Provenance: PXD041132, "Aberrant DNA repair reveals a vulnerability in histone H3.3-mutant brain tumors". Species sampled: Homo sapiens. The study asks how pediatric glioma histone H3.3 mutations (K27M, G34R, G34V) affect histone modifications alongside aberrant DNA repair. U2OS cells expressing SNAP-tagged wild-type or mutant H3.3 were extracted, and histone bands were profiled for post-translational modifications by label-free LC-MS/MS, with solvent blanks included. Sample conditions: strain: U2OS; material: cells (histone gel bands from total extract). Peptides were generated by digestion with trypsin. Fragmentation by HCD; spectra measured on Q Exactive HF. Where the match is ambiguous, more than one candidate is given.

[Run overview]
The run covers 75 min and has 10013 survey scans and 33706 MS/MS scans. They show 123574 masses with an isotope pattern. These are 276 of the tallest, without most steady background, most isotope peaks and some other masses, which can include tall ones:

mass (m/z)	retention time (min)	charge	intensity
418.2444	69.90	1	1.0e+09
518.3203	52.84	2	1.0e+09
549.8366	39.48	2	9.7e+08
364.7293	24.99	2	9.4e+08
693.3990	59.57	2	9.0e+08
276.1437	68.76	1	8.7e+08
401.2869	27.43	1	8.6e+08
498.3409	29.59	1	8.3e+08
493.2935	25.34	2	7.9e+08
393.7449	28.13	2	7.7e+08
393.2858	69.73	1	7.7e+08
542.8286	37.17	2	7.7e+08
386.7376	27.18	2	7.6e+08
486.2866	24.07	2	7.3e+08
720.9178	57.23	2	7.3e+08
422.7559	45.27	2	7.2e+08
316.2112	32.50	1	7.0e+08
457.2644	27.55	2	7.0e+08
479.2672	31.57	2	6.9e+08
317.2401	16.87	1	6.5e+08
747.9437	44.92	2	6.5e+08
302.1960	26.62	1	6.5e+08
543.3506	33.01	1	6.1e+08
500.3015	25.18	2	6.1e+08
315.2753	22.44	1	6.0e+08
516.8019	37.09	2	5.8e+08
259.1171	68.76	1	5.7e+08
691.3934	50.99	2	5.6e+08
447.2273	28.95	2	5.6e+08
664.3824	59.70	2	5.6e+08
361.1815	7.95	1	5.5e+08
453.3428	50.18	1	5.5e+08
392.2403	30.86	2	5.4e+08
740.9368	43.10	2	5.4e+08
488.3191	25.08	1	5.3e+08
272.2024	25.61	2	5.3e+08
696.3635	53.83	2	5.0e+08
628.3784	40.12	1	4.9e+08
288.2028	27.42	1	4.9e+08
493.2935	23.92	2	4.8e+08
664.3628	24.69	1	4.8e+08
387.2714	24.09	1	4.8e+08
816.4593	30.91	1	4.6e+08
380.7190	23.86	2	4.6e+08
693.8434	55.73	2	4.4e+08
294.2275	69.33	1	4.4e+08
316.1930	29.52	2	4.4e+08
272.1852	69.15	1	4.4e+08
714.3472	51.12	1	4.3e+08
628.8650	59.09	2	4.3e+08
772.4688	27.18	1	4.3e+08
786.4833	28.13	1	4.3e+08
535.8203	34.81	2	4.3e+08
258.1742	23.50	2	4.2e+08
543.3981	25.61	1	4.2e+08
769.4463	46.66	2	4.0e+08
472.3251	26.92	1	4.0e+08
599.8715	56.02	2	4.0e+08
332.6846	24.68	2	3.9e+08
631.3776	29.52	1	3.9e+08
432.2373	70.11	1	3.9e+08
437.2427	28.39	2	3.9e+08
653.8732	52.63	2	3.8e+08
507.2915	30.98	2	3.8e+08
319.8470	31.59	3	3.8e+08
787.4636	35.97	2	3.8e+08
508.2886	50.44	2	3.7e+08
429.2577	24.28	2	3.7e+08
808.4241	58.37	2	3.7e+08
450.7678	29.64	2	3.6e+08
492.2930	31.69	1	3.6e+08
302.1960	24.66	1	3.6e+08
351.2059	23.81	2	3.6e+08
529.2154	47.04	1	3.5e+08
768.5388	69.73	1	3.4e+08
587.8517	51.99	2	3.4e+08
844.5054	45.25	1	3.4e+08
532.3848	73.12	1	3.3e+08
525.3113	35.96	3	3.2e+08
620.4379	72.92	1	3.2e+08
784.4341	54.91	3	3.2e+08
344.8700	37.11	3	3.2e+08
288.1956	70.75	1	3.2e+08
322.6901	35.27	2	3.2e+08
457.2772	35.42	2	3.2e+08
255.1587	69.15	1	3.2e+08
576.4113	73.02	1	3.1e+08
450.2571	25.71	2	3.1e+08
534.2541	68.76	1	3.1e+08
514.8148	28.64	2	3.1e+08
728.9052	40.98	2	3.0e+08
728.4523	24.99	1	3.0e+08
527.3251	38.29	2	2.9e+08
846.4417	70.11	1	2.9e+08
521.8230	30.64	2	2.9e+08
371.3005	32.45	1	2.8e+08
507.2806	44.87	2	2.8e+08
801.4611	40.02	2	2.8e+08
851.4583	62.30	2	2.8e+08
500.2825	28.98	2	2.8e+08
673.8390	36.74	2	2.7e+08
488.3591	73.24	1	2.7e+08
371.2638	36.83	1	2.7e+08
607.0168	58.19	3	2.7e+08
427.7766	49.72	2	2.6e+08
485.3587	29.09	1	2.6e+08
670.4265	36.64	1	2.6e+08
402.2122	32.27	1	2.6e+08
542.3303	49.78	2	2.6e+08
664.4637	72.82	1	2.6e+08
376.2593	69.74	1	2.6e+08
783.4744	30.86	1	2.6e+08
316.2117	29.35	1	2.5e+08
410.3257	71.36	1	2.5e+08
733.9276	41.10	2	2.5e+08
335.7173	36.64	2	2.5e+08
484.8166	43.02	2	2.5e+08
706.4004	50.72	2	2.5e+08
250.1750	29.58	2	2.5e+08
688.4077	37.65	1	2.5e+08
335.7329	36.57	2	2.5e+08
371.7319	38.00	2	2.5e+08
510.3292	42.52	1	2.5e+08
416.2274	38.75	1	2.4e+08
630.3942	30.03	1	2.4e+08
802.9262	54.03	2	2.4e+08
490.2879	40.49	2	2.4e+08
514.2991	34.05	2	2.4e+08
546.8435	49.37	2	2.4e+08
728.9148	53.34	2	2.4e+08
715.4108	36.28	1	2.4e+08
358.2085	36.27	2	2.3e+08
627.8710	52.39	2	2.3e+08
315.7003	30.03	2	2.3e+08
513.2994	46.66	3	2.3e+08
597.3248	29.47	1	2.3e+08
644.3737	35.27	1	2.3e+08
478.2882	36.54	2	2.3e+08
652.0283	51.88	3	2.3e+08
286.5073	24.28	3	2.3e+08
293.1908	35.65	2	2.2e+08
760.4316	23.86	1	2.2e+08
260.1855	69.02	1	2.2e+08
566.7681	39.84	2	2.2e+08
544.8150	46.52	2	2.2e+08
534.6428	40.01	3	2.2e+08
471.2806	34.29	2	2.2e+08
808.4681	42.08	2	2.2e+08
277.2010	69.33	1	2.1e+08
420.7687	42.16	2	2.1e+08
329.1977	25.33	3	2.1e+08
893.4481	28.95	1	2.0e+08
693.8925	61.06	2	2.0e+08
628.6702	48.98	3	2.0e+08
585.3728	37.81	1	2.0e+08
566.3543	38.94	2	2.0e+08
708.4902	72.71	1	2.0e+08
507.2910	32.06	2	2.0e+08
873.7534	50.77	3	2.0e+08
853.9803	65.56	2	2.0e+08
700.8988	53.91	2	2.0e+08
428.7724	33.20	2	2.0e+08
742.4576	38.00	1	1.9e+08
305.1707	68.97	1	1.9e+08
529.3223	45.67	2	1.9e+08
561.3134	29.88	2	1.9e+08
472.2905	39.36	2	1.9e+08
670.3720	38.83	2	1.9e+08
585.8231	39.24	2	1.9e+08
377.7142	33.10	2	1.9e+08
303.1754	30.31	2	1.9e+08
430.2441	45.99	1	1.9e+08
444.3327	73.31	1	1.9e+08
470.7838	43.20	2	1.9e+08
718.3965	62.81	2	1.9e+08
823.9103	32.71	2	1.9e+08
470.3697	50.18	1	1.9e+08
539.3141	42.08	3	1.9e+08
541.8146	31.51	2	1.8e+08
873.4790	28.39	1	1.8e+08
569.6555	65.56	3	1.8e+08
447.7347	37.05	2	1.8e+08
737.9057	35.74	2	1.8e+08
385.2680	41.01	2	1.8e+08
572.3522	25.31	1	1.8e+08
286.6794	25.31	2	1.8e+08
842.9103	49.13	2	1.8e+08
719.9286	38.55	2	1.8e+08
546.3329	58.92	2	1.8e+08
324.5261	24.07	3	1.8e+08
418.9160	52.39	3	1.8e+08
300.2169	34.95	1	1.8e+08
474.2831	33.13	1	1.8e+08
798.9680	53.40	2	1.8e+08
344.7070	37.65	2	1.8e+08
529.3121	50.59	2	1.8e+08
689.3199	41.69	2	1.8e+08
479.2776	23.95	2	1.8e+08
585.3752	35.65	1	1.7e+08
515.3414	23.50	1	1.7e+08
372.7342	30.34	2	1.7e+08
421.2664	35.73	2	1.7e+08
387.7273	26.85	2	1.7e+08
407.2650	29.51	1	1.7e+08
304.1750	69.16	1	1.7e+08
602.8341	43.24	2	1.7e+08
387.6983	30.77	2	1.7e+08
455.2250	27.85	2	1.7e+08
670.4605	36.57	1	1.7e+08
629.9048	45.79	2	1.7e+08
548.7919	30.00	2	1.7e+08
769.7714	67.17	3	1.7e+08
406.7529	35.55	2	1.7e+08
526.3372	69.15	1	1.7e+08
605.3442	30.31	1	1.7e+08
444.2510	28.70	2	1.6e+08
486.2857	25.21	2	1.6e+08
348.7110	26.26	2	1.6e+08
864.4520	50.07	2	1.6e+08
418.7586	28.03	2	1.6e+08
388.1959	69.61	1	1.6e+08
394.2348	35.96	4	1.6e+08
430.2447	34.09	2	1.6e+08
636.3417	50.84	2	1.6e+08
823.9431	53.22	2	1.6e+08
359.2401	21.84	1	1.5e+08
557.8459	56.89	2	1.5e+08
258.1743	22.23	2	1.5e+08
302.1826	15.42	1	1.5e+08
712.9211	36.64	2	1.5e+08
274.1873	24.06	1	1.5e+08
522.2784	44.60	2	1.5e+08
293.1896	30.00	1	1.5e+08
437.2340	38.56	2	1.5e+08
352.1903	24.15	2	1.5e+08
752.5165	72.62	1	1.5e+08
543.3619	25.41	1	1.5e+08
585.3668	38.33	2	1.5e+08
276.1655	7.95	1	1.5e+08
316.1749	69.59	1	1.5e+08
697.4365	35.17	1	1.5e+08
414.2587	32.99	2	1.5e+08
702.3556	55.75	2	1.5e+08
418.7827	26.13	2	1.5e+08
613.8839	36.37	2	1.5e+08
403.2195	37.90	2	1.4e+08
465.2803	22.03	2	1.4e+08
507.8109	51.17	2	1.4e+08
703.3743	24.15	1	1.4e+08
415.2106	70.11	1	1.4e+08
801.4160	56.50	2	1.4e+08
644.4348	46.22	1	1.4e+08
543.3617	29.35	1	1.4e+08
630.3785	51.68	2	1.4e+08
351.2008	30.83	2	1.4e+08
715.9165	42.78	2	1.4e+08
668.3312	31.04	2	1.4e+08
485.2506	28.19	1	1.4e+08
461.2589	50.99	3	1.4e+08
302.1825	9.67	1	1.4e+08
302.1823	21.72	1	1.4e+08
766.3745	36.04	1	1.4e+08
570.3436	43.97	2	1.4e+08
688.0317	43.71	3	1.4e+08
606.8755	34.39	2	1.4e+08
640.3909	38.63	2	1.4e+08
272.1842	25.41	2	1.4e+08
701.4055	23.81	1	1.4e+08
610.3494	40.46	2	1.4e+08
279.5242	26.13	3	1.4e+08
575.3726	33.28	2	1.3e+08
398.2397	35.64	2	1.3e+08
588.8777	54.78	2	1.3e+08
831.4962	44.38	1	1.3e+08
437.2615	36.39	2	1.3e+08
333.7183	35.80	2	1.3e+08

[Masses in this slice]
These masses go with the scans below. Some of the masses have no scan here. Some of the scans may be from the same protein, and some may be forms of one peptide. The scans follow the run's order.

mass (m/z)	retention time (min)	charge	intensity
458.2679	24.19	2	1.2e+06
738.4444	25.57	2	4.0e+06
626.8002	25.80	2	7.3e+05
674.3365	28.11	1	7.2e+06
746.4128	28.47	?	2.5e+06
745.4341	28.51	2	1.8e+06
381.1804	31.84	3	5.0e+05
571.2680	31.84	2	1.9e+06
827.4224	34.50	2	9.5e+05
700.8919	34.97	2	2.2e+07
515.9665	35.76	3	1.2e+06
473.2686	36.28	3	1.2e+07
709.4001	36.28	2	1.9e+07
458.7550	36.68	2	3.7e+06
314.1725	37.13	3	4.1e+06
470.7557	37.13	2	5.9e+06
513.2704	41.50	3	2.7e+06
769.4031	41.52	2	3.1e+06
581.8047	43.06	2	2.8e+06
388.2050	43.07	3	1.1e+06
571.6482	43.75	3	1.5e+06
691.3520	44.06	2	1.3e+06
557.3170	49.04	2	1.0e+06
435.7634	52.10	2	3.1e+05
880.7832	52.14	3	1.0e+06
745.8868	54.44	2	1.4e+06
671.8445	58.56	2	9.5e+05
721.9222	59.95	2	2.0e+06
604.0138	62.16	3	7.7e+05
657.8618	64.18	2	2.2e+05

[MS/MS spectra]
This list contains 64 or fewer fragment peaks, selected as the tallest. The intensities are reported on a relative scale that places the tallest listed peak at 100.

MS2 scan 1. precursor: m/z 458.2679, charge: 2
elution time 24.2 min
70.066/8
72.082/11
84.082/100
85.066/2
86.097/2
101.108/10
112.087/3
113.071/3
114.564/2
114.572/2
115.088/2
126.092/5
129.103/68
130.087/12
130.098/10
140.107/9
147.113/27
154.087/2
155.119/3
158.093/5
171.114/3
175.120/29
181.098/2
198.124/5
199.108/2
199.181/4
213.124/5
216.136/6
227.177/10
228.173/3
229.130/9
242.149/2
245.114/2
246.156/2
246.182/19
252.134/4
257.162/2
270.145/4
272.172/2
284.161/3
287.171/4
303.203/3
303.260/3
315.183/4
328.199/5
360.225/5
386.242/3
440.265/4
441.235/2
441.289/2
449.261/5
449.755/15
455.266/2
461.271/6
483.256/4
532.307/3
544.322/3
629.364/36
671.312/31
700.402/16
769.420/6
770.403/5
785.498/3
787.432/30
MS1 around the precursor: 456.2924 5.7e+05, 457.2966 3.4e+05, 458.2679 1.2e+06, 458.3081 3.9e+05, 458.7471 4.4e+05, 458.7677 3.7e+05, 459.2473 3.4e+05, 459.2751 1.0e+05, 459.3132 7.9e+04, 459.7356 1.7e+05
Proposed peptides:
1. KSAPATGGVK (0.99)
From: Histone H3.1 (H3C1, P68431) (or a close relative)
Fragment annotation: imm. P 70.07, imm. V 72.08, imm. K-NH3 84.08, a1 101.11, y1-H2O 129.10, y1-NH3 130.09, y1 147.11, b2-H2O 198.12, b2-NH3 199.11, b2 216.14, y2-H2O 228.17, y2 246.18, b3-NH3 270.15, b3 287.17, y3 303.20, y7^2+ 315.18, y4 360.23, p-H2O^2+ 449.26, p-NH3^2+ 449.76, b5 455.27, y5 461.27, int. PATGGV 483.26, y6 532.31, y7 629.36, y8 700.40, b9 769.42, y9-NH3 770.40, y9 787.43

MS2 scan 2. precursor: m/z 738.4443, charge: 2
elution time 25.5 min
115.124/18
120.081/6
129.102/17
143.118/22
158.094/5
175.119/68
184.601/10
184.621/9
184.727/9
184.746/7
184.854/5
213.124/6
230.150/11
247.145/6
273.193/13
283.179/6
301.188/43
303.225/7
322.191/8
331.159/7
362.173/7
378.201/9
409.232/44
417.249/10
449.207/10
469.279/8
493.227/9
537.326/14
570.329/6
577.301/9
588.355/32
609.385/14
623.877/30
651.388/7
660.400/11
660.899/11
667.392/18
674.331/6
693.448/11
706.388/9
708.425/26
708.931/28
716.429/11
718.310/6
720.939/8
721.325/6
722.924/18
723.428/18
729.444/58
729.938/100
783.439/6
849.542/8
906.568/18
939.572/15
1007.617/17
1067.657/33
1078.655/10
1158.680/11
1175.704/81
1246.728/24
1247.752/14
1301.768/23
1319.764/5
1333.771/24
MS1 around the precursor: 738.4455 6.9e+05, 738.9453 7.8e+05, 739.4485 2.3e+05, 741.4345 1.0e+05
Proposed peptides: none found

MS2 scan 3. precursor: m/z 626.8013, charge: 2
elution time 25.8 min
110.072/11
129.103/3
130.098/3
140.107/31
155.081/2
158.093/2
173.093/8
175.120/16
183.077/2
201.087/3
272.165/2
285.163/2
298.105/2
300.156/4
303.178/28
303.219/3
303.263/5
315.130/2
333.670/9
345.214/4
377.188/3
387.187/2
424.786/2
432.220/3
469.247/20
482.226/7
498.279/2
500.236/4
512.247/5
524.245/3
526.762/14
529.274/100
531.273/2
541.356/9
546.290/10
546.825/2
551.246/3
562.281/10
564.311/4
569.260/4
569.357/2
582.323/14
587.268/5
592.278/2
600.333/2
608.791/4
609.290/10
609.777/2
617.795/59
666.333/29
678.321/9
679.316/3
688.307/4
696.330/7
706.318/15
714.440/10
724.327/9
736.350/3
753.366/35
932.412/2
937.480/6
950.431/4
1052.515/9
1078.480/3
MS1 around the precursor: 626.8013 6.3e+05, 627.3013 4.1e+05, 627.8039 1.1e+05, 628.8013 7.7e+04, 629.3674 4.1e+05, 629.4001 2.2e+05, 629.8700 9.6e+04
Proposed peptides:
1. EADK[+56.0262]SHPEQR (0.90)
From: Na(+)/H(+) exchange regulatory cofactor NHE-RF1 (NHERF1, O14745)
Fragment annotation: imm. H 110.07, y1-NH3 158.09, a2 173.09, y1 175.12, b2-H2O 183.08, b2 201.09, b3-H2O 298.11, int. DK[+56.0262] 300.16, y2 303.18, y5^2+ 333.67, y6^2+ 377.19, int. DK[+56.0262]S 387.19, y3 432.22, y7^2+ 469.25, b4-H2O 482.23, b4 500.24, y4-NH3 512.25, int. DK[+56.0262]SH 524.25, y8^2+ 526.76, y4 529.27, y9^2+ 562.28, b5-H2O 569.26, b5 587.27, p-H2O^2+ 617.80, y5 666.33, a6 696.33, b6-H2O 706.32, b6 724.33, y6 753.37, b8-H2O 932.41, y7 937.48, b8 950.43, y8 1052.52, b9 1078.48

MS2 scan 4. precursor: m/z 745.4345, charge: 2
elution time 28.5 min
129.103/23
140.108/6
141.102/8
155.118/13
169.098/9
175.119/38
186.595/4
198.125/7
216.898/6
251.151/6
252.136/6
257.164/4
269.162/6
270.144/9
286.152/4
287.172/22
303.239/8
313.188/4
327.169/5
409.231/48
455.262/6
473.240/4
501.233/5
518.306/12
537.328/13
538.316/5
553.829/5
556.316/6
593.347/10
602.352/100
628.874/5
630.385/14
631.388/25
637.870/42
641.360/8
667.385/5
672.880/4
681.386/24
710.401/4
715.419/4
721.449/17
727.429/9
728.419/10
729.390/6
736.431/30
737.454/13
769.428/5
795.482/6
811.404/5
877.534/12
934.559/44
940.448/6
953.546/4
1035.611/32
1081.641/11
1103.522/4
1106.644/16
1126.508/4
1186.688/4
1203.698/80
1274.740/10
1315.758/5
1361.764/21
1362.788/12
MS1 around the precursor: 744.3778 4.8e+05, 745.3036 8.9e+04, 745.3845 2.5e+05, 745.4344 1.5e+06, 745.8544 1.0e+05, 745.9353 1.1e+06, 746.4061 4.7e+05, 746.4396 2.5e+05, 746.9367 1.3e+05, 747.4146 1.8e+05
Relative to scan 1, this peptide measures about 574.33 Da heavier. Shared peaks include scan 1's b3, b5 and b9. Shifted by that mass: scan 1's y1 to 721.45 (y5 here), y3 to 877.53 (y7 here), y4 to 934.56 (y8 here), y5 to 1035.61 (y9 here), y6 to 1106.64 (y10 here).
Proposed peptides:
1. KSAPATGGVK[+56.0262]KPHR (0.60)
2. KSAPATGGVKK[+56.0262]PHR (0.30)
The fragments leave the site open.
From: Histone H3.1 (H3C1, P68431) (or a close relative)
Fragment annotation under the best match: int. AP-CO 141.10, int. AP 169.10, y1 175.12, b2-H2O 198.13, b3-H2O 269.16, b3-NH3 270.14, b3 287.17, b8-NH3^2+ 327.17, y3 409.23, b5 455.26, y9^2+ 518.31, y4 537.33, y10^2+ 553.83, b6 556.32, y11-H2O^2+ 593.35, y11^2+ 602.35, y12-H2O^2+ 628.87, y12^2+ 637.87, y13-NH3^2+ 672.88, y13^2+ 681.39, y5 721.45, p-H2O^2+ 736.43, b9 769.43, y7 877.53, y8 934.56, b10 953.55, y9 1035.61, b11 1081.64, y10 1106.64, y11-NH3 1186.69, y11 1203.70, y12 1274.74, b13 1315.76, y13 1361.76

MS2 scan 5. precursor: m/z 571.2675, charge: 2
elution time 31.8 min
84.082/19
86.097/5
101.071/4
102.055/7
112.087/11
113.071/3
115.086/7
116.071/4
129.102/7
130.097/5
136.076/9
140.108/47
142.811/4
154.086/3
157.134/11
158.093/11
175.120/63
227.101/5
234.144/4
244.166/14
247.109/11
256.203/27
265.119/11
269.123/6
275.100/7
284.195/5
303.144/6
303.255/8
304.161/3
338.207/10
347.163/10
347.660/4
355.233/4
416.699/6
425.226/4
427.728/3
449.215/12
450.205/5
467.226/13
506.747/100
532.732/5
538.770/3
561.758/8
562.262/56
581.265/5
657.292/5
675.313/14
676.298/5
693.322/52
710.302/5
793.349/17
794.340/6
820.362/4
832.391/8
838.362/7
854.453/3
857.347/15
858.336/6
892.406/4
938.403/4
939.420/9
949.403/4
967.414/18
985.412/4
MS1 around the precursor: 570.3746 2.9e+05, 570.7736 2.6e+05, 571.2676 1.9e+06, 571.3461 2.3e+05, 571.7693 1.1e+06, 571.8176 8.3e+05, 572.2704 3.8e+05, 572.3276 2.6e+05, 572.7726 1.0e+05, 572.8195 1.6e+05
Proposed peptides:
1. EYRPEYER (0.98)
From: GPN-loop GTPase 1 (GPN1, Q9HCN4)
Fragment annotation: a1 102.06, imm. R-NH3 112.09, imm. Y 136.08, y1-NH3 158.09, y1 175.12, a2 265.12, b2-H2O 275.10, y2 304.16, y5^2+ 347.16, y6-NH3^2+ 416.70, b3 449.22, y3-NH3 450.21, y3 467.23, y7^2+ 506.75, p-H2O^2+ 562.26, b5-H2O 657.29, b5 675.31, y5-NH3 676.30, y5 693.32, b6-H2O 820.36, y6-NH3 832.39, a7 939.42, b7-H2O 949.40, b7 967.41

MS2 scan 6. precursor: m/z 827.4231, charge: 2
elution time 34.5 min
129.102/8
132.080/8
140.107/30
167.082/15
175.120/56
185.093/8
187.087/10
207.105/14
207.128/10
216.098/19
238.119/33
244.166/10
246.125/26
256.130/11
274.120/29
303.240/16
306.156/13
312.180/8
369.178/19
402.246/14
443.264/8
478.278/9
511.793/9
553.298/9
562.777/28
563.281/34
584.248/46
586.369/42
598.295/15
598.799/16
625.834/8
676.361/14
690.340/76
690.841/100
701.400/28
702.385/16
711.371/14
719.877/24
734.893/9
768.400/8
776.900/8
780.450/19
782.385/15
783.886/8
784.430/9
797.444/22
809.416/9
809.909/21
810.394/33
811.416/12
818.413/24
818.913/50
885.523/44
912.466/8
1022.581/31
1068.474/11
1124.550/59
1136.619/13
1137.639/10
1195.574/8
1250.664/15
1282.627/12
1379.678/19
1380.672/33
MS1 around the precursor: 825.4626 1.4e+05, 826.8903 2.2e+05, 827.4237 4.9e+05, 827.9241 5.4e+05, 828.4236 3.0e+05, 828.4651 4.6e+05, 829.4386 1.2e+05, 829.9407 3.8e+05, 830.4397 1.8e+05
Proposed peptides:
1. TNSTNNHK[+56.0262]DK[+56.0262]NLR (0.90)
From: Neuroplastin (NPTN, Q9Y639)
Fragment annotation: y1 175.12, b2 216.10, y3 402.25, y6^2+ 443.26, y7^2+ 511.79, y4 586.37, y9^2+ 625.83, y10^2+ 676.36, y5 701.40, y11-NH3^2+ 711.37, y11^2+ 719.88, y12^2+ 776.90, p-H2O^2+ 818.41, p-NH3^2+ 818.91, y6 885.52, y7 1022.58, b9 1068.47, y8 1136.62, y9 1250.66

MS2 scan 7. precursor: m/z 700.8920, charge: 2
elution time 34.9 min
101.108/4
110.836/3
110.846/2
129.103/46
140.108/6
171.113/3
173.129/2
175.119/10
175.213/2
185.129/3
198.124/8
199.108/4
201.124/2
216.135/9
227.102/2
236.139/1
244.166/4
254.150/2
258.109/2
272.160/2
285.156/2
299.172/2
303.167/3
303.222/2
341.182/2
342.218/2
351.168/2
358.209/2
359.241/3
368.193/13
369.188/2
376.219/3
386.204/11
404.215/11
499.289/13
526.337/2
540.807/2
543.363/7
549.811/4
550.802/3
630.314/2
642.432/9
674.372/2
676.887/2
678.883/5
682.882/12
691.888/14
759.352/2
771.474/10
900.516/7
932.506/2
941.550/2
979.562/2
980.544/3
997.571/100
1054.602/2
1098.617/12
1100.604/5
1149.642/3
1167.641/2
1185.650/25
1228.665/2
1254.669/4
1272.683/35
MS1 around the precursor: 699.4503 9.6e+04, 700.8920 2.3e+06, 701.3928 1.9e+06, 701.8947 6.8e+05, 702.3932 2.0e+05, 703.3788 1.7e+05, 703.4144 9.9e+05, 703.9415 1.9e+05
Proposed peptides:
1. SVASREEVAIK[+56.0262]R (0.40)
From: Histidine--tRNA ligase, mitochondrial (HARS2, P49590), if the peptide is right
Fragment annotation: y1 175.12, y2-NH3 342.22, y2 359.24, y4-NH3 526.34, y4 543.36, y5 642.43, p-H2O^2+ 691.89, y6 771.47, y7 900.52

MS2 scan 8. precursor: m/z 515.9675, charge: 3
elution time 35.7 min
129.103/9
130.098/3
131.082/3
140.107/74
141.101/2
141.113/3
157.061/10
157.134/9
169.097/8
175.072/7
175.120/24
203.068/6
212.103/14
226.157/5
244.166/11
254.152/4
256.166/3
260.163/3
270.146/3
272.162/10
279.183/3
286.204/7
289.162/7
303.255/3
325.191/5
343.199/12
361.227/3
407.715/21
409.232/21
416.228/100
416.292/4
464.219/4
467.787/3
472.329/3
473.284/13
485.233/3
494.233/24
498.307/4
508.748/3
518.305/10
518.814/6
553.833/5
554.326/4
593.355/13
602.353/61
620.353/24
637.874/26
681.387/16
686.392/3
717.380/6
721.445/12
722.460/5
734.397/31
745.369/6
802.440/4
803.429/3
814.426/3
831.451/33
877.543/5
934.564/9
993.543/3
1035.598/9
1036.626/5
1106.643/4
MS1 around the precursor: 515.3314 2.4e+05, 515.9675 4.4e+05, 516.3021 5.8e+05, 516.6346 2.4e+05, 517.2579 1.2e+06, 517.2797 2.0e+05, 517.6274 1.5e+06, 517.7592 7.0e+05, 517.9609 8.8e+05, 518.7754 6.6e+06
Proposed peptides:
1. K[+56.0262]SAPATGGVKK[+56.0262]PHR (0.85)
From: Histone H3.1 (H3C1, P68431) (or a close relative)
Fragment annotation: a1 157.13, y1 175.12, a2 244.17, b2-H2O 254.15, int. PAT 270.15, b2 272.16, b3-H2O 325.19, b3 343.20, y5^2+ 361.23, y3 409.23, y8^2+ 467.79, y9^2+ 518.31, y10^2+ 553.83, y4 593.36, y11^2+ 602.35, y12^2+ 637.87, y13^2+ 681.39, b13^2+ 686.39, y5 721.45, y7 877.54, y8 934.56, y9 1035.60, y10 1106.64

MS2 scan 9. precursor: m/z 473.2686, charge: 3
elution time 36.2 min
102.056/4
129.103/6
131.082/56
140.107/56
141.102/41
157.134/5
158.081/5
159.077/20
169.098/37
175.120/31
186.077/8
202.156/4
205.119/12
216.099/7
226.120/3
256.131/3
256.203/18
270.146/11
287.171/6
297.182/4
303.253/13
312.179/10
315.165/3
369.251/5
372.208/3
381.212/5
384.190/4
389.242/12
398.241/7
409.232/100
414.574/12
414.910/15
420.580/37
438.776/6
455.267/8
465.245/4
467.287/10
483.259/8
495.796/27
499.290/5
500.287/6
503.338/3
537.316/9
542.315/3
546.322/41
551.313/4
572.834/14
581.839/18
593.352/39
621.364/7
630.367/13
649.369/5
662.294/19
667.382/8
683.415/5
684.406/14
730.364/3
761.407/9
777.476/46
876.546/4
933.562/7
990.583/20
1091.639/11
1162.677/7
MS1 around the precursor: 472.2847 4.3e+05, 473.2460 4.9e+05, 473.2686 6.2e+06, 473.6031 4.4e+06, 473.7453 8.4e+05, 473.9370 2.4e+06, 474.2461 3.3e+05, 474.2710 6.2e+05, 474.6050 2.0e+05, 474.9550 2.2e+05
Compared with scan 8, this peptide measures about 128.10 Da lighter. The peaks in common include that scan's y1, y3 and y4. Shifted by that mass, divided by the ion's charge: that scan's y5^2+ to 297.18 (y4^2+ here).
Proposed peptides:
1. SAPATGGVK[+56.0262]K[+56.0262]PHR (0.90)
From: Histone H3.1 (H3C1, P68431) (or a close relative)
Fragment annotation: a2 131.08, int. AP-CO 141.10, b2 159.08, int. AP 169.10, y1 175.12, y3^2+ 205.12, int. TGG 216.10, b3 256.13, int. PAT 270.15, y4^2+ 297.18, y2 312.18, int. TGGV 315.17, int. K[+56.0262]K[+56.0262] 369.25, int. PATGG 384.19, y5^2+ 389.24, int. GGVK[+56.0262] 398.24, y3 409.23, y11^3+ 420.58, y6^2+ 438.78, y7^2+ 467.29, int. PATGGV 483.26, y8^2+ 495.80, y9-H2O^2+ 537.32, y9^2+ 546.32, y10-H2O^2+ 572.83, y10^2+ 581.84, y4 593.35, y11-H2O^2+ 621.36, y11^2+ 630.37, y5 777.48, y6 876.55, y7 933.56, y8 990.58, y9 1091.64, y10 1162.68

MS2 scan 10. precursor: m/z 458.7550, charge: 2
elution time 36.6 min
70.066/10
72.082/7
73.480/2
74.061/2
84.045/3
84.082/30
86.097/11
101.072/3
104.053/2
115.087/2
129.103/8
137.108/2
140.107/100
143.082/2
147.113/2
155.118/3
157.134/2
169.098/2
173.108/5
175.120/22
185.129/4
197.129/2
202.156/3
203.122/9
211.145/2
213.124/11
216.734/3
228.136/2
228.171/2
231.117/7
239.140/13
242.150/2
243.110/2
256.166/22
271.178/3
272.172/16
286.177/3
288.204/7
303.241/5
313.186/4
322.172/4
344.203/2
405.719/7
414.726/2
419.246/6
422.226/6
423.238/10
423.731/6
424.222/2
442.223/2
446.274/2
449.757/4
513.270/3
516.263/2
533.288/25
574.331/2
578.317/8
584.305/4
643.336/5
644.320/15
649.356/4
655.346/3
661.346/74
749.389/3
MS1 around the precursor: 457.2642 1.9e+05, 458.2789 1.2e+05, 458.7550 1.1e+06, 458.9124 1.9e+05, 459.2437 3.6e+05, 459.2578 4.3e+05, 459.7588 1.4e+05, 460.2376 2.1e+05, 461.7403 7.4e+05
Proposed peptides:
1. AK[+56.0262]QNMIR (0.90)
From: Large ribosomal subunit protein mL63 (MRPL57, Q9BQC6)
Fragment annotation: imm. Q-NH3 84.05, imm. L/I 86.10, imm. Q 101.07, imm. M 104.05, y1 175.12, a2 228.17, b2-NH3 239.14, int. QN 243.11, b2 256.17, y2-NH3 271.18, y2 288.20, int. K[+56.0262]Q 313.19, y6-NH3^2+ 414.73, y3 419.25, y6^2+ 423.24, y4-NH3 516.26, y4 533.29, y5-NH3 644.32, y5 661.35

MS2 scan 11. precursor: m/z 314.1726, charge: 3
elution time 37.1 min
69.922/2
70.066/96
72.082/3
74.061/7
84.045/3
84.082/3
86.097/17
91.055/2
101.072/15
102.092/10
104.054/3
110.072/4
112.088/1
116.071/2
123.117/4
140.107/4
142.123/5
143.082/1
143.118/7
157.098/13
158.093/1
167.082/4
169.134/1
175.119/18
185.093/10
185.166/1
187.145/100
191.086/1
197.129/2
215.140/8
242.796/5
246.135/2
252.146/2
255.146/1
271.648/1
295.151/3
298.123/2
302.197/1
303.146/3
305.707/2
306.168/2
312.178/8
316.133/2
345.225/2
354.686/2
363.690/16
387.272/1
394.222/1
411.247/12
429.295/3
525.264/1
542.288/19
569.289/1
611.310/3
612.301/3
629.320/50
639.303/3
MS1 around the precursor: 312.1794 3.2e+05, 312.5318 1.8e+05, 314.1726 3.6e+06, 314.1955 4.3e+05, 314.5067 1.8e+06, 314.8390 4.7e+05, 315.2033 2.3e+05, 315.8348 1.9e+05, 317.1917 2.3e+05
Proposed peptides:
1. TLPSMVHR (0.99)
From: ADP-ribosylation factor GTPase-activating protein 1 (ARFGAP1, Q8N6T3)
Fragment annotation: imm. P 70.07, imm. V 72.08, a1 74.06, imm. L/I 86.10, imm. M 104.05, imm. H 110.07, imm. R-NH3 112.09, int. PS-CO 157.10, y1-NH3 158.09, int. PS-H2O 167.08, y1 175.12, int. PS 185.09, a2 187.15, b2-H2O 197.13, b2 215.14, y6^3+ 242.80, y4^2+ 271.65, y2-NH3 295.15, int. PSM-H2O 298.12, y2 312.18, int. PSM 316.13, y6-H2O^2+ 354.69, y6^2+ 363.69, y3-NH3 394.22, y3 411.25, y4-NH3 525.26, y4 542.29

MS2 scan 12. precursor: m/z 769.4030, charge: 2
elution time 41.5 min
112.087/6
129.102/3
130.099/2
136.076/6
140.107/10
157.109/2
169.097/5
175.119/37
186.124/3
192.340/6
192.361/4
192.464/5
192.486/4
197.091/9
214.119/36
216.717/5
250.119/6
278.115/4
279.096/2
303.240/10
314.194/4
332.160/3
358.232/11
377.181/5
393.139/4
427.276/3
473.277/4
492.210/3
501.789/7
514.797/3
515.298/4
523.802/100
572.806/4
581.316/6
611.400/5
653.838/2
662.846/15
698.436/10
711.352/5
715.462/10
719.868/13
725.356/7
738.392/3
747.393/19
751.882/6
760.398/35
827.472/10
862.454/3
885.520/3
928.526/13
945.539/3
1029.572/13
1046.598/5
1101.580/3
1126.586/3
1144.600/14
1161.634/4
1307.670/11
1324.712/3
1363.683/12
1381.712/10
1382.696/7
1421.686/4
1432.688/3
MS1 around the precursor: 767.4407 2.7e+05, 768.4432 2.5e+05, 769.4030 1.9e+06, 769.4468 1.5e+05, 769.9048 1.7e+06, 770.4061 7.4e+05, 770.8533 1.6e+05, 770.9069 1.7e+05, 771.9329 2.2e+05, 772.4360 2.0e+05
Proposed peptides:
1. VNYDTTESK[+56.0262]LRR (0.90)
From: U1 small nuclear ribonucleoprotein 70 kDa (SNRNP70, P08621)
Fragment annotation: imm. R-NH3 112.09, imm. Y 136.08, y1-H2O 157.11, y1 175.12, a2 186.12, b2-NH3 197.09, b2 214.12, int. NY-CO 250.12, int. NY 278.12, int. YD 279.10, y2-NH3 314.19, b3 377.18, int. NYD 393.14, y3-NH3 427.28, y7^2+ 473.28, b4 492.21, y8-H2O^2+ 514.80, y8^2+ 523.80, y9-NH3^2+ 572.81, y9^2+ 581.32, y4-NH3 611.40, y10-H2O^2+ 653.84, y10^2+ 662.85, y5-NH3 698.44, y11-NH3^2+ 711.35, y5 715.46, y11^2+ 719.87, p-H2O^2+ 760.40, y6-NH3 827.47, y7-NH3 928.53, y8-NH3 1029.57, y8 1046.60, y9-NH3 1144.60, y9 1161.63, y10-NH3 1307.67, b11 1363.68

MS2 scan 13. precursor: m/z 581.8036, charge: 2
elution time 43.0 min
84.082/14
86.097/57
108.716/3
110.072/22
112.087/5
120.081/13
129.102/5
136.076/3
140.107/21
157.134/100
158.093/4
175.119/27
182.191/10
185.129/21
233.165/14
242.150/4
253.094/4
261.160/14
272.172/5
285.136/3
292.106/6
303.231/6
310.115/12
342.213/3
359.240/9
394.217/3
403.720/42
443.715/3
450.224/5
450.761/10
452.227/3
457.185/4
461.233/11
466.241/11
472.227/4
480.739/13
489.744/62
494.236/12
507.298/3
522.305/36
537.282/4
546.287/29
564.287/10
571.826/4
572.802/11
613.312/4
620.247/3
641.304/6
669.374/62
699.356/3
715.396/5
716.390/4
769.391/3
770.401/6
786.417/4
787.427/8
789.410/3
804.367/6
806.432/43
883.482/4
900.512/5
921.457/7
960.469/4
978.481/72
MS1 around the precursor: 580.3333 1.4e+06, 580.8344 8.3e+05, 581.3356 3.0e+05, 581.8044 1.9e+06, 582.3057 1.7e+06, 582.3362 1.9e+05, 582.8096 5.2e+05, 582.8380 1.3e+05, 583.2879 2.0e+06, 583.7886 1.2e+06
Proposed peptides:
1. AIGDHFYK[+56.0262]R (0.90)
From: Protein phosphatase 1G (PPM1G, O15355)
Fragment annotation: imm. L/I 86.10, imm. H 110.07, imm. R-NH3 112.09, imm. F 120.08, imm. Y 136.08, a2 157.13, y1-NH3 158.09, y1 175.12, b2 185.13, b3 242.15, int. DH 253.09, int. HF 285.14, int. GDH 310.12, y2-NH3 342.21, y2 359.24, y5^2+ 403.72, y6-H2O^2+ 452.23, int. GDHF 457.19, y6^2+ 461.23, a5 466.24, y7-H2O^2+ 480.74, y7^2+ 489.74, b5 494.24, y3 522.31, y8-H2O^2+ 537.28, y8^2+ 546.29, p-H2O^2+ 572.80, a6 613.31, b6 641.30, y4 669.37, y5-NH3 789.41, b7 804.37, y5 806.43, y6 921.46, y7-H2O 960.47, y7 978.48

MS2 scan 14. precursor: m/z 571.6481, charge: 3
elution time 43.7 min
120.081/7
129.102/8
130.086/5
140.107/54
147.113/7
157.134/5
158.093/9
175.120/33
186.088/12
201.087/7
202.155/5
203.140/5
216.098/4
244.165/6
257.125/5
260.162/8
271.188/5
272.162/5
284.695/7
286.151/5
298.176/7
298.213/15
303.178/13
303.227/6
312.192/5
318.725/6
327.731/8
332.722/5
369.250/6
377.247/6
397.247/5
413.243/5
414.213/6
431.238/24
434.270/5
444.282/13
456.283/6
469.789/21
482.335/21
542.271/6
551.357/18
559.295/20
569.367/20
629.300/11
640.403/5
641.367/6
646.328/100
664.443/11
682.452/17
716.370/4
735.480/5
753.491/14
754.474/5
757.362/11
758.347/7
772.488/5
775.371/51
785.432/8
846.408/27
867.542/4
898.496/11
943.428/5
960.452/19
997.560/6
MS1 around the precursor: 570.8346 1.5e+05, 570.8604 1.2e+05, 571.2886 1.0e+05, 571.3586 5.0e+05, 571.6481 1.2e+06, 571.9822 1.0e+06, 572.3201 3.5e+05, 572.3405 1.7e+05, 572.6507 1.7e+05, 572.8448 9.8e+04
Proposed peptides:
1. LK[+56.0262]K[+56.0262]SLANAESQQQR (0.70)
From: GPN-loop GTPase 1 (GPN1, Q9HCN4), if the peptide is right
Fragment annotation: y1-NH3 158.09, y1 175.12, int. AN 186.09, int. AE 201.09, int. SQ 216.10, int. K[+56.0262]S-CO 244.17, int. QQ 257.13, int. K[+56.0262]S 272.16, y2-NH3 286.15, b2 298.21, y2 303.18, b5-H2O^2+ 332.72, int. K[+56.0262]K[+56.0262] 369.25, b6^2+ 377.25, y3-NH3 414.21, y3 431.24, b7^2+ 434.27, int. K[+56.0262]K[+56.0262]S 456.28, b8^2+ 469.79, b3 482.34, y4-NH3 542.27, b4-H2O 551.36, y4 559.30, b4 569.37, y5-NH3 629.30, y5 646.33, b5-H2O 664.44, b5 682.45, b6-H2O 735.48, b6 753.49, y6-H2O 757.36, y6-NH3 758.35, y6 775.37, y7 846.41, y8-NH3 943.43, y8 960.45

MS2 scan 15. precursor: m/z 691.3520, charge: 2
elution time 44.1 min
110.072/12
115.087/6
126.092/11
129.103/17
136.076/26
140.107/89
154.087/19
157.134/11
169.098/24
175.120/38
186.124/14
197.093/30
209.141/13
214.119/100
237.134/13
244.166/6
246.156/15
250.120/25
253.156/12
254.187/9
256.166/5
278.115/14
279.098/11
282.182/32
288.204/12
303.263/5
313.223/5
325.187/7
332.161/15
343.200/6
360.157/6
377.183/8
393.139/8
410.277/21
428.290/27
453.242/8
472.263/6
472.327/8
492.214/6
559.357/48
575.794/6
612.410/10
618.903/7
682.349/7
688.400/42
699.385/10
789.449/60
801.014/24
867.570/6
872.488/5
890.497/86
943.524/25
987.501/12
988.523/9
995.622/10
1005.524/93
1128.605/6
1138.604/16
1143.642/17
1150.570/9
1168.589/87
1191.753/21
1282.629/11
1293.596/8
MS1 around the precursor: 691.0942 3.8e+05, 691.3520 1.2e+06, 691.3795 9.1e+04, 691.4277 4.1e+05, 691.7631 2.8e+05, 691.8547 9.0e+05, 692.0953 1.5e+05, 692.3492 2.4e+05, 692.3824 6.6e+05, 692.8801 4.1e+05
Compared with scan 12, this peptide measures about 156.10 Da lighter. Shared peaks include scan 12's b2, b3, b4 and y1. Moved by the same mass: scan 12's y5 to 559.36 (y4 here), y8 to 890.50 (y7 here), y9 to 1005.52 (y8 here).
Proposed peptides:
1. VNYDTTESK[+56.0262]LR (0.90)
From: U1 small nuclear ribonucleoprotein 70 kDa (SNRNP70, P08621)
Fragment annotation: imm. Y 136.08, y1 175.12, a2 186.12, b2-NH3 197.09, b2 214.12, int. NY-CO 250.12, int. NY 278.12, int. YD 279.10, y2 288.20, b3-NH3 360.16, b3 377.18, int. NYD 393.14, y3 472.33, b4 492.21, y4 559.36, y9-H2O^2+ 575.79, p-H2O^2+ 682.35, y5 688.40, y6 789.45, y7-H2O 872.49, y7 890.50, y8 1005.52, y9-H2O 1150.57, y9 1168.59, y10 1282.63

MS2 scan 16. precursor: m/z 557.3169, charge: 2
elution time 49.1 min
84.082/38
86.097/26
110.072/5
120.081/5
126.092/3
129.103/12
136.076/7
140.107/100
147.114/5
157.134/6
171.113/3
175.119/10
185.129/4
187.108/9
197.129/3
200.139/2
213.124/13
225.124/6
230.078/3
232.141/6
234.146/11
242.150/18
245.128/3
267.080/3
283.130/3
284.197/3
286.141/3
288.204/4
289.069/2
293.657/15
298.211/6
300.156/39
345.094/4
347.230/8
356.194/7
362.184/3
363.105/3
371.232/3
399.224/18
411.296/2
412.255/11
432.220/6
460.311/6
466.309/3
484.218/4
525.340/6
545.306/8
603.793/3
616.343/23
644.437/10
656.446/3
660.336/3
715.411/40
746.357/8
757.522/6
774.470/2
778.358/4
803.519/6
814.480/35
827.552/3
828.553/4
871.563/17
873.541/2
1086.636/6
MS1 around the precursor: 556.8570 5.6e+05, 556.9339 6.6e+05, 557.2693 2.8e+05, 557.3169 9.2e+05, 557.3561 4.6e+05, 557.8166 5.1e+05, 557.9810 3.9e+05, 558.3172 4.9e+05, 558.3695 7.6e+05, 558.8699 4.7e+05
Proposed peptides:
1. DK[+56.0262]VVALAEGR (0.90)
From: ADP-ribosylation factor GTPase-activating protein 1 (ARFGAP1, Q8N6T3)
Fragment annotation: imm. L/I 86.10, y1 175.12, y2 232.14, b2-NH3 283.13, int. VAL 284.20, b2 300.16, a3 371.23, b3 399.22, y4 432.22, y5 545.31, y6 616.34, y7 715.41, y8 814.48

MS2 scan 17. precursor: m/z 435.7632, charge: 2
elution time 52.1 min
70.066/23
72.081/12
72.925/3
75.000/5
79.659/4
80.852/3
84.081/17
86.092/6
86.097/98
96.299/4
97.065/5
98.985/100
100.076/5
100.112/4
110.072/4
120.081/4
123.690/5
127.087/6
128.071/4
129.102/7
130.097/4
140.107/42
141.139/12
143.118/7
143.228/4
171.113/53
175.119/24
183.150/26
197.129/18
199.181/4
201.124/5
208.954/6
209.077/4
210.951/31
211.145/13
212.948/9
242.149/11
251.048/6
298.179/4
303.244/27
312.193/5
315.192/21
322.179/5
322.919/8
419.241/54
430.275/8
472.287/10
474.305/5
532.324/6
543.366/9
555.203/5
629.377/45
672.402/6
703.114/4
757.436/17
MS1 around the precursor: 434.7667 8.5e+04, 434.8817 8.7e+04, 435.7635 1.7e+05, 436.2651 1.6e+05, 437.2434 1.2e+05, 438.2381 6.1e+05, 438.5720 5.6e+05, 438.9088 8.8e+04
Proposed peptides:
1. LGAPLPFR (0.90)
From: Arrestin domain-containing protein 1 (ARRDC1, Q8N5I2)
Fragment annotation: imm. P 70.07, imm. L/I 86.10, imm. F 120.08, a2 143.12, b2 171.11, y1 175.12, int. PL-CO 183.15, int. PL 211.15, b3 242.15, y5^2+ 315.19, y3 419.24, y4 532.32, y5 629.38, y7 757.44

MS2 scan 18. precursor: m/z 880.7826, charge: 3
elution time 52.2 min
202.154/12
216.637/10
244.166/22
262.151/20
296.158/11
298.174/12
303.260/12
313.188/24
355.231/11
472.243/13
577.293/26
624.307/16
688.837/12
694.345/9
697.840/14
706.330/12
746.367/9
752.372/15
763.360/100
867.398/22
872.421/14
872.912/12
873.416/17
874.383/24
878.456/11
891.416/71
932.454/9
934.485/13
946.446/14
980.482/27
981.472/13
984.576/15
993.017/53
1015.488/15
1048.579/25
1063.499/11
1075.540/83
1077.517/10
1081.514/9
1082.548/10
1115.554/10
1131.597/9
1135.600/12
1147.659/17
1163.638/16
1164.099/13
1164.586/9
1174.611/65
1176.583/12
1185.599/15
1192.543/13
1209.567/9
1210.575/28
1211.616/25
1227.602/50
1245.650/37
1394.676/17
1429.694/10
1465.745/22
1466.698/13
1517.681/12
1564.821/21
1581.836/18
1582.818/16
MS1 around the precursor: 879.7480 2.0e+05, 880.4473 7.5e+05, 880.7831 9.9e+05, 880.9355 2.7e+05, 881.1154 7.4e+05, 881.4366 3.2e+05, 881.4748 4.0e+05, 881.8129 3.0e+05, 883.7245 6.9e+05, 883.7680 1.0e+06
Proposed peptides:
1. SPSPTPTPGPSRRGPSLGASSHQHSR as its M+2 isotope (0.60)
From: Histone H3-like centromeric protein A (CENPA, P49450), if the peptide is right
Fragment annotation: y2 262.15, y8-H2O 891.42, y22^2+ 1135.60, y24^2+ 1227.60

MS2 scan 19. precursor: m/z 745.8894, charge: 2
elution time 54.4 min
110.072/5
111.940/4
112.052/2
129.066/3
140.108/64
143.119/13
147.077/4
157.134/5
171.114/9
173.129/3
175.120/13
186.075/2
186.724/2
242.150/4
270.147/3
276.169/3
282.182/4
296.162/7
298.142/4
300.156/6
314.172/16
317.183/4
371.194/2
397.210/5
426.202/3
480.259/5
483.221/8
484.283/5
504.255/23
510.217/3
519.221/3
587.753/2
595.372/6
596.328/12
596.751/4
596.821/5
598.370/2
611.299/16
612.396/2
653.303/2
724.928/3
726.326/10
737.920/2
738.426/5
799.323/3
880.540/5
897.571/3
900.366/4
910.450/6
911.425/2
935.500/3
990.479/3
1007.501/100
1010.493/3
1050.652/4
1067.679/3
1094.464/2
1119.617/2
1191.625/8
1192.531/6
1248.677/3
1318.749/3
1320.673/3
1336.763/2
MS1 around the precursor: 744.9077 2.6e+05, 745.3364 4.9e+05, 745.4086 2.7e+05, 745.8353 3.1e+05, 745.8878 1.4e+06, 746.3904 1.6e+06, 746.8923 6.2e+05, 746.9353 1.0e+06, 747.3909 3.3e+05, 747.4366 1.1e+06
Proposed peptides:
1. GLEK[+56.0262]PK[+56.0262]DMGFTR (0.90)
From: Calcium uptake protein 1, mitochondrial (MICU1, Q9BPX6)
Fragment annotation: a2 143.12, b2 171.11, y1 175.12, y2 276.17, int. K[+56.0262]P 282.18, int. EK[+56.0262]-H2O 296.16, b3 300.16, int. EK[+56.0262] 314.17, int. PK[+56.0262]D 397.21, y4 480.26, b4 484.28, y8^2+ 504.26, y5 611.30, y6 726.33, y7 910.45, y8-NH3 990.48, y8 1007.50, y9 1191.63, y10 1320.67

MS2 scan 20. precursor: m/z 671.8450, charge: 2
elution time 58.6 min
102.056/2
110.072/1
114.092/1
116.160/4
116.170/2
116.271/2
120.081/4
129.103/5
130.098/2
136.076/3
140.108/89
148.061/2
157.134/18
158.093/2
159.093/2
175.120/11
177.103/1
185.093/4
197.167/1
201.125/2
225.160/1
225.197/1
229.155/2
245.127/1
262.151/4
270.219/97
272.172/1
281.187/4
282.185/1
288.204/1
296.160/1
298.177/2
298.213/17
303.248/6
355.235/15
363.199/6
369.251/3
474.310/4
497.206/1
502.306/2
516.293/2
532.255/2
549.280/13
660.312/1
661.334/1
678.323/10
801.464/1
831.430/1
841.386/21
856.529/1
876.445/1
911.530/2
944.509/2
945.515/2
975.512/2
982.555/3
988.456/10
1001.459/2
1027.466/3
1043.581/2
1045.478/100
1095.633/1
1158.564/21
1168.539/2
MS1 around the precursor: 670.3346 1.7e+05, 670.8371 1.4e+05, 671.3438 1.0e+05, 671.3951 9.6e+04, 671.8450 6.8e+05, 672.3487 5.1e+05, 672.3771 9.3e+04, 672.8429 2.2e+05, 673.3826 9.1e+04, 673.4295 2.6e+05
Proposed peptides:
1. K[+56.0262]LGFYEWTSR (0.90)
From: Alpha-galactosidase A (GLA, P06280)
Fragment annotation: imm. E 102.06, imm. F 120.08, imm. Y 136.08, a1 157.13, y1-NH3 158.09, imm. W 159.09, y1 175.12, y2-NH3 245.13, y2 262.15, a2 270.22, b2-NH3 281.19, b2 298.21, b3 355.24, y3 363.20, a4 474.31, int. GFYE 497.21, b4 502.31, y4-NH3 532.26, y4 549.28, y5-H2O 660.31, y5 678.32, y6 841.39, y7 988.46, y8-H2O 1027.47, y8 1045.48, y9 1158.56

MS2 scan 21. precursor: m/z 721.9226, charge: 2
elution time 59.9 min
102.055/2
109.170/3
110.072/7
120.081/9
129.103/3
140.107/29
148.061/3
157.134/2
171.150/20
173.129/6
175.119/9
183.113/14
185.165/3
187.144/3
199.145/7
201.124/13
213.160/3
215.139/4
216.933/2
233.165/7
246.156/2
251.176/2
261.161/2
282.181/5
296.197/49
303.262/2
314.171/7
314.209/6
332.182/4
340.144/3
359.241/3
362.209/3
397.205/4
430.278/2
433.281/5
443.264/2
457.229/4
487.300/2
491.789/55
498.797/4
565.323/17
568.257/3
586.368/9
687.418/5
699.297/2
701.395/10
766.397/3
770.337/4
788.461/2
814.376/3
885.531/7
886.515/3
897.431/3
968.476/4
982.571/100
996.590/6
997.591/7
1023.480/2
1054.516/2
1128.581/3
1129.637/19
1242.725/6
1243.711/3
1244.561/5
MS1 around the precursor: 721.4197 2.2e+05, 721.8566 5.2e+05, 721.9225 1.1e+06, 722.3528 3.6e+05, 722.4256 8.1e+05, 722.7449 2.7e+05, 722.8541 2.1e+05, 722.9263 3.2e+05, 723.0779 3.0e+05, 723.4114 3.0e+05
Proposed peptides:
1. VTLFPK[+56.0262]DVQLAR (0.90)
From: Histone H3-like centromeric protein A (CENPA, P49450)
Fragment annotation: imm. F 120.08, a2 173.13, y1 175.12, b2-H2O 183.11, int. TL-CO 187.14, b2 201.12, int. TL 215.14, int. LF-CO 233.17, y2 246.16, int. LF 261.16, int. PK[+56.0262] 282.18, b3-H2O 296.20, b3 314.21, y3 359.24, int. TLF 362.21, y7^2+ 443.26, y4 487.30, y8^2+ 491.79, y9^2+ 565.32, y5 586.37, y6 701.40, y8 982.57, y9 1129.64, y10 1242.73

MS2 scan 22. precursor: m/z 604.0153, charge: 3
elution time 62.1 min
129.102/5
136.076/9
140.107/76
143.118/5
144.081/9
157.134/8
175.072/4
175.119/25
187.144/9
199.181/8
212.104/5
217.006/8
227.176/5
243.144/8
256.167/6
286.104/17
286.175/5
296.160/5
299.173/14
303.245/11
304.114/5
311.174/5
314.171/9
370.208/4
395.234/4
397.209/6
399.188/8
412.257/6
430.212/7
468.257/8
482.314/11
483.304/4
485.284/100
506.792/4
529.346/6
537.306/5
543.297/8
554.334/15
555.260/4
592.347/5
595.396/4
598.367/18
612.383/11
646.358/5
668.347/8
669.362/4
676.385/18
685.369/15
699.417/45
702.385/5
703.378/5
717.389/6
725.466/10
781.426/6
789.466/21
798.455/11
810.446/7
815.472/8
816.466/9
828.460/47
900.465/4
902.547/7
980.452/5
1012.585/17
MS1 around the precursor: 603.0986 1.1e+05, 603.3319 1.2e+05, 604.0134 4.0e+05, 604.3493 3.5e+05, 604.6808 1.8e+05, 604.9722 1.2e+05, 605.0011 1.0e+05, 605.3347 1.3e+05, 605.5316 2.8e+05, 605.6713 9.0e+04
Proposed peptides:
1. AAINK[+56.0262]MIK[+56.0262]ETLPNVR (0.90)
From: Protein Dr1 (DR1, Q01658)
Fragment annotation: y1 175.12, int. PN 212.10, y4^2+ 243.14, b3 256.17, int. K[+56.0262]E-CO 286.18, int. K[+56.0262]E-H2O 296.16, int. NK[+56.0262] 299.17, int. PNV 311.17, int. K[+56.0262]E 314.17, b4 370.21, int. INK[+56.0262] 412.26, int. NK[+56.0262]M 430.21, y4-NH3 468.26, y4 485.28, y8^2+ 506.79, b5-NH3 537.31, int. INK[+56.0262]M 543.30, b5 554.33, y5 598.37, b6-NH3 668.35, b6 685.37, y6 699.42, b12-NH3^2+ 703.38, b7-NH3 781.43, b7 798.46, y7-H2O 810.45, y7 828.46, y8 1012.59

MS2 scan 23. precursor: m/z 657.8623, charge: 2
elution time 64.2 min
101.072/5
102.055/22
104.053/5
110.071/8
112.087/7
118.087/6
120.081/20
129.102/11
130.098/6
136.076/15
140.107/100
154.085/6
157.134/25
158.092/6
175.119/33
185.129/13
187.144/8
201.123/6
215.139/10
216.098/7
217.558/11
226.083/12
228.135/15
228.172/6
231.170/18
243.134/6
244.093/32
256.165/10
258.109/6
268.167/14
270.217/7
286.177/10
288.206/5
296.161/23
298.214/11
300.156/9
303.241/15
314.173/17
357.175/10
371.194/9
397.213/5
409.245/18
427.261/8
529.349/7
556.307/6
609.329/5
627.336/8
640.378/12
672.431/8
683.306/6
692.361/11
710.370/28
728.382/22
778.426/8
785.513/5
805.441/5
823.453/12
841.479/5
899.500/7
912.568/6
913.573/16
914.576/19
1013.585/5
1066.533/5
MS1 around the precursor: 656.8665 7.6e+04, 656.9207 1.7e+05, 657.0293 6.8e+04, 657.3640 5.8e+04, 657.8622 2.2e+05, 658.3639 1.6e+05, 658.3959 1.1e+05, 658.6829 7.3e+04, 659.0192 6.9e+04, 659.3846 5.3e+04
Proposed peptides:
1. EK[+56.0262]LEATINELV (0.90)
From: Thioredoxin (TXN, P10599)
Fragment annotation: a1 102.06, y1 118.09, y2 231.17, a2 286.18, b2-H2O 296.16, b2 314.17, b3-H2O 409.25, b3 427.26, b4 556.31, b5-H2O 609.33, b5 627.34, b6-H2O 710.37, b6 728.38, b7-H2O 823.45, b7 841.48, b9-H2O 1066.53

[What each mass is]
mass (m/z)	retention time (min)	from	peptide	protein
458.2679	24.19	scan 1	KSAPATGGVK	H3C1 (or a close relative)
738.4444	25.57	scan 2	unknown	-
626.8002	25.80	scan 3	EADK[+56.0262]SHPEQR	NHERF1
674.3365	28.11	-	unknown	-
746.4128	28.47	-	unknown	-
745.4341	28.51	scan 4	KSAPATGGVK[+56.0262]KPHR (site uncertain)	H3C1 (or a close relative)
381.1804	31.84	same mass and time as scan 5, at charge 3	EYRPEYER	GPN1
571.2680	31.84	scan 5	EYRPEYER	GPN1
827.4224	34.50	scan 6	TNSTNNHK[+56.0262]DK[+56.0262]NLR	NPTN
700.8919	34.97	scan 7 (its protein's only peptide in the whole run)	SVASREEVAIK[+56.0262]R (only a guess)	HARS2, if the peptide is right (rests on one peptide)
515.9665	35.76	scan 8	K[+56.0262]SAPATGGVKK[+56.0262]PHR	H3C1 (or a close relative)
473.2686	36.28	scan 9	SAPATGGVK[+56.0262]K[+56.0262]PHR	H3C1 (or a close relative)
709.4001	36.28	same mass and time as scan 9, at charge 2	SAPATGGVK[+56.0262]K[+56.0262]PHR	H3C1 (or a close relative)
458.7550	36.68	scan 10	AK[+56.0262]QNMIR	MRPL57
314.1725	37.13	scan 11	TLPSMVHR	ARFGAP1
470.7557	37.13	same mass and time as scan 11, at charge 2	TLPSMVHR	ARFGAP1
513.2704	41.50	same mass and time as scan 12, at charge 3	VNYDTTESK[+56.0262]LRR	SNRNP70
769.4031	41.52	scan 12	VNYDTTESK[+56.0262]LRR	SNRNP70
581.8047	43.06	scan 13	AIGDHFYK[+56.0262]R	PPM1G
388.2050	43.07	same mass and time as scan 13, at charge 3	AIGDHFYK[+56.0262]R	PPM1G
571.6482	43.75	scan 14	LK[+56.0262]K[+56.0262]SLANAESQQQR (uncertain)	GPN1, if the peptide is right
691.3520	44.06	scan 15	VNYDTTESK[+56.0262]LR	SNRNP70
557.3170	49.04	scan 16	DK[+56.0262]VVALAEGR	ARFGAP1
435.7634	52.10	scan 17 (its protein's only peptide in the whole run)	LGAPLPFR	ARRDC1 (rests on one peptide)
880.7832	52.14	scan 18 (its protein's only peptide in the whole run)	SPSPTPTPGPSRRGPSLGASSHQHSR as its M+2 isotope (uncertain)	CENPA, if the peptide is right (rests on one peptide)
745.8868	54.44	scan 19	GLEK[+56.0262]PK[+56.0262]DMGFTR	MICU1
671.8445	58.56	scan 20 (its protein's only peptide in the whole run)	K[+56.0262]LGFYEWTSR	GLA (rests on one peptide)
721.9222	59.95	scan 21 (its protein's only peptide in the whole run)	VTLFPK[+56.0262]DVQLAR	CENPA (rests on one peptide)
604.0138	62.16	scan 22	AAINK[+56.0262]MIK[+56.0262]ETLPNVR	DR1
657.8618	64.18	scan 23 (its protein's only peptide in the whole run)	EK[+56.0262]LEATINELV	TXN (rests on one peptide)

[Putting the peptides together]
- Scans 1, 4, 8 and 9: 3 peptides of Histone H3.1 (H3C1, P68431). These scans cover residues 28-41 of its 136 residues. Each could also come from a close relative.
- Scans 11 and 16: 2 peptides of ADP-ribosylation factor GTPase-activating protein 1 (ARFGAP1, Q8N6T3). These scans cover residues 113-122 and 141-148 of its 406 residues.
- Scans 12 and 15: 2 peptides of U1 small nuclear ribonucleoprotein 70 kDa (SNRNP70, P08621). These scans cover residues 110-121 of its 437 residues.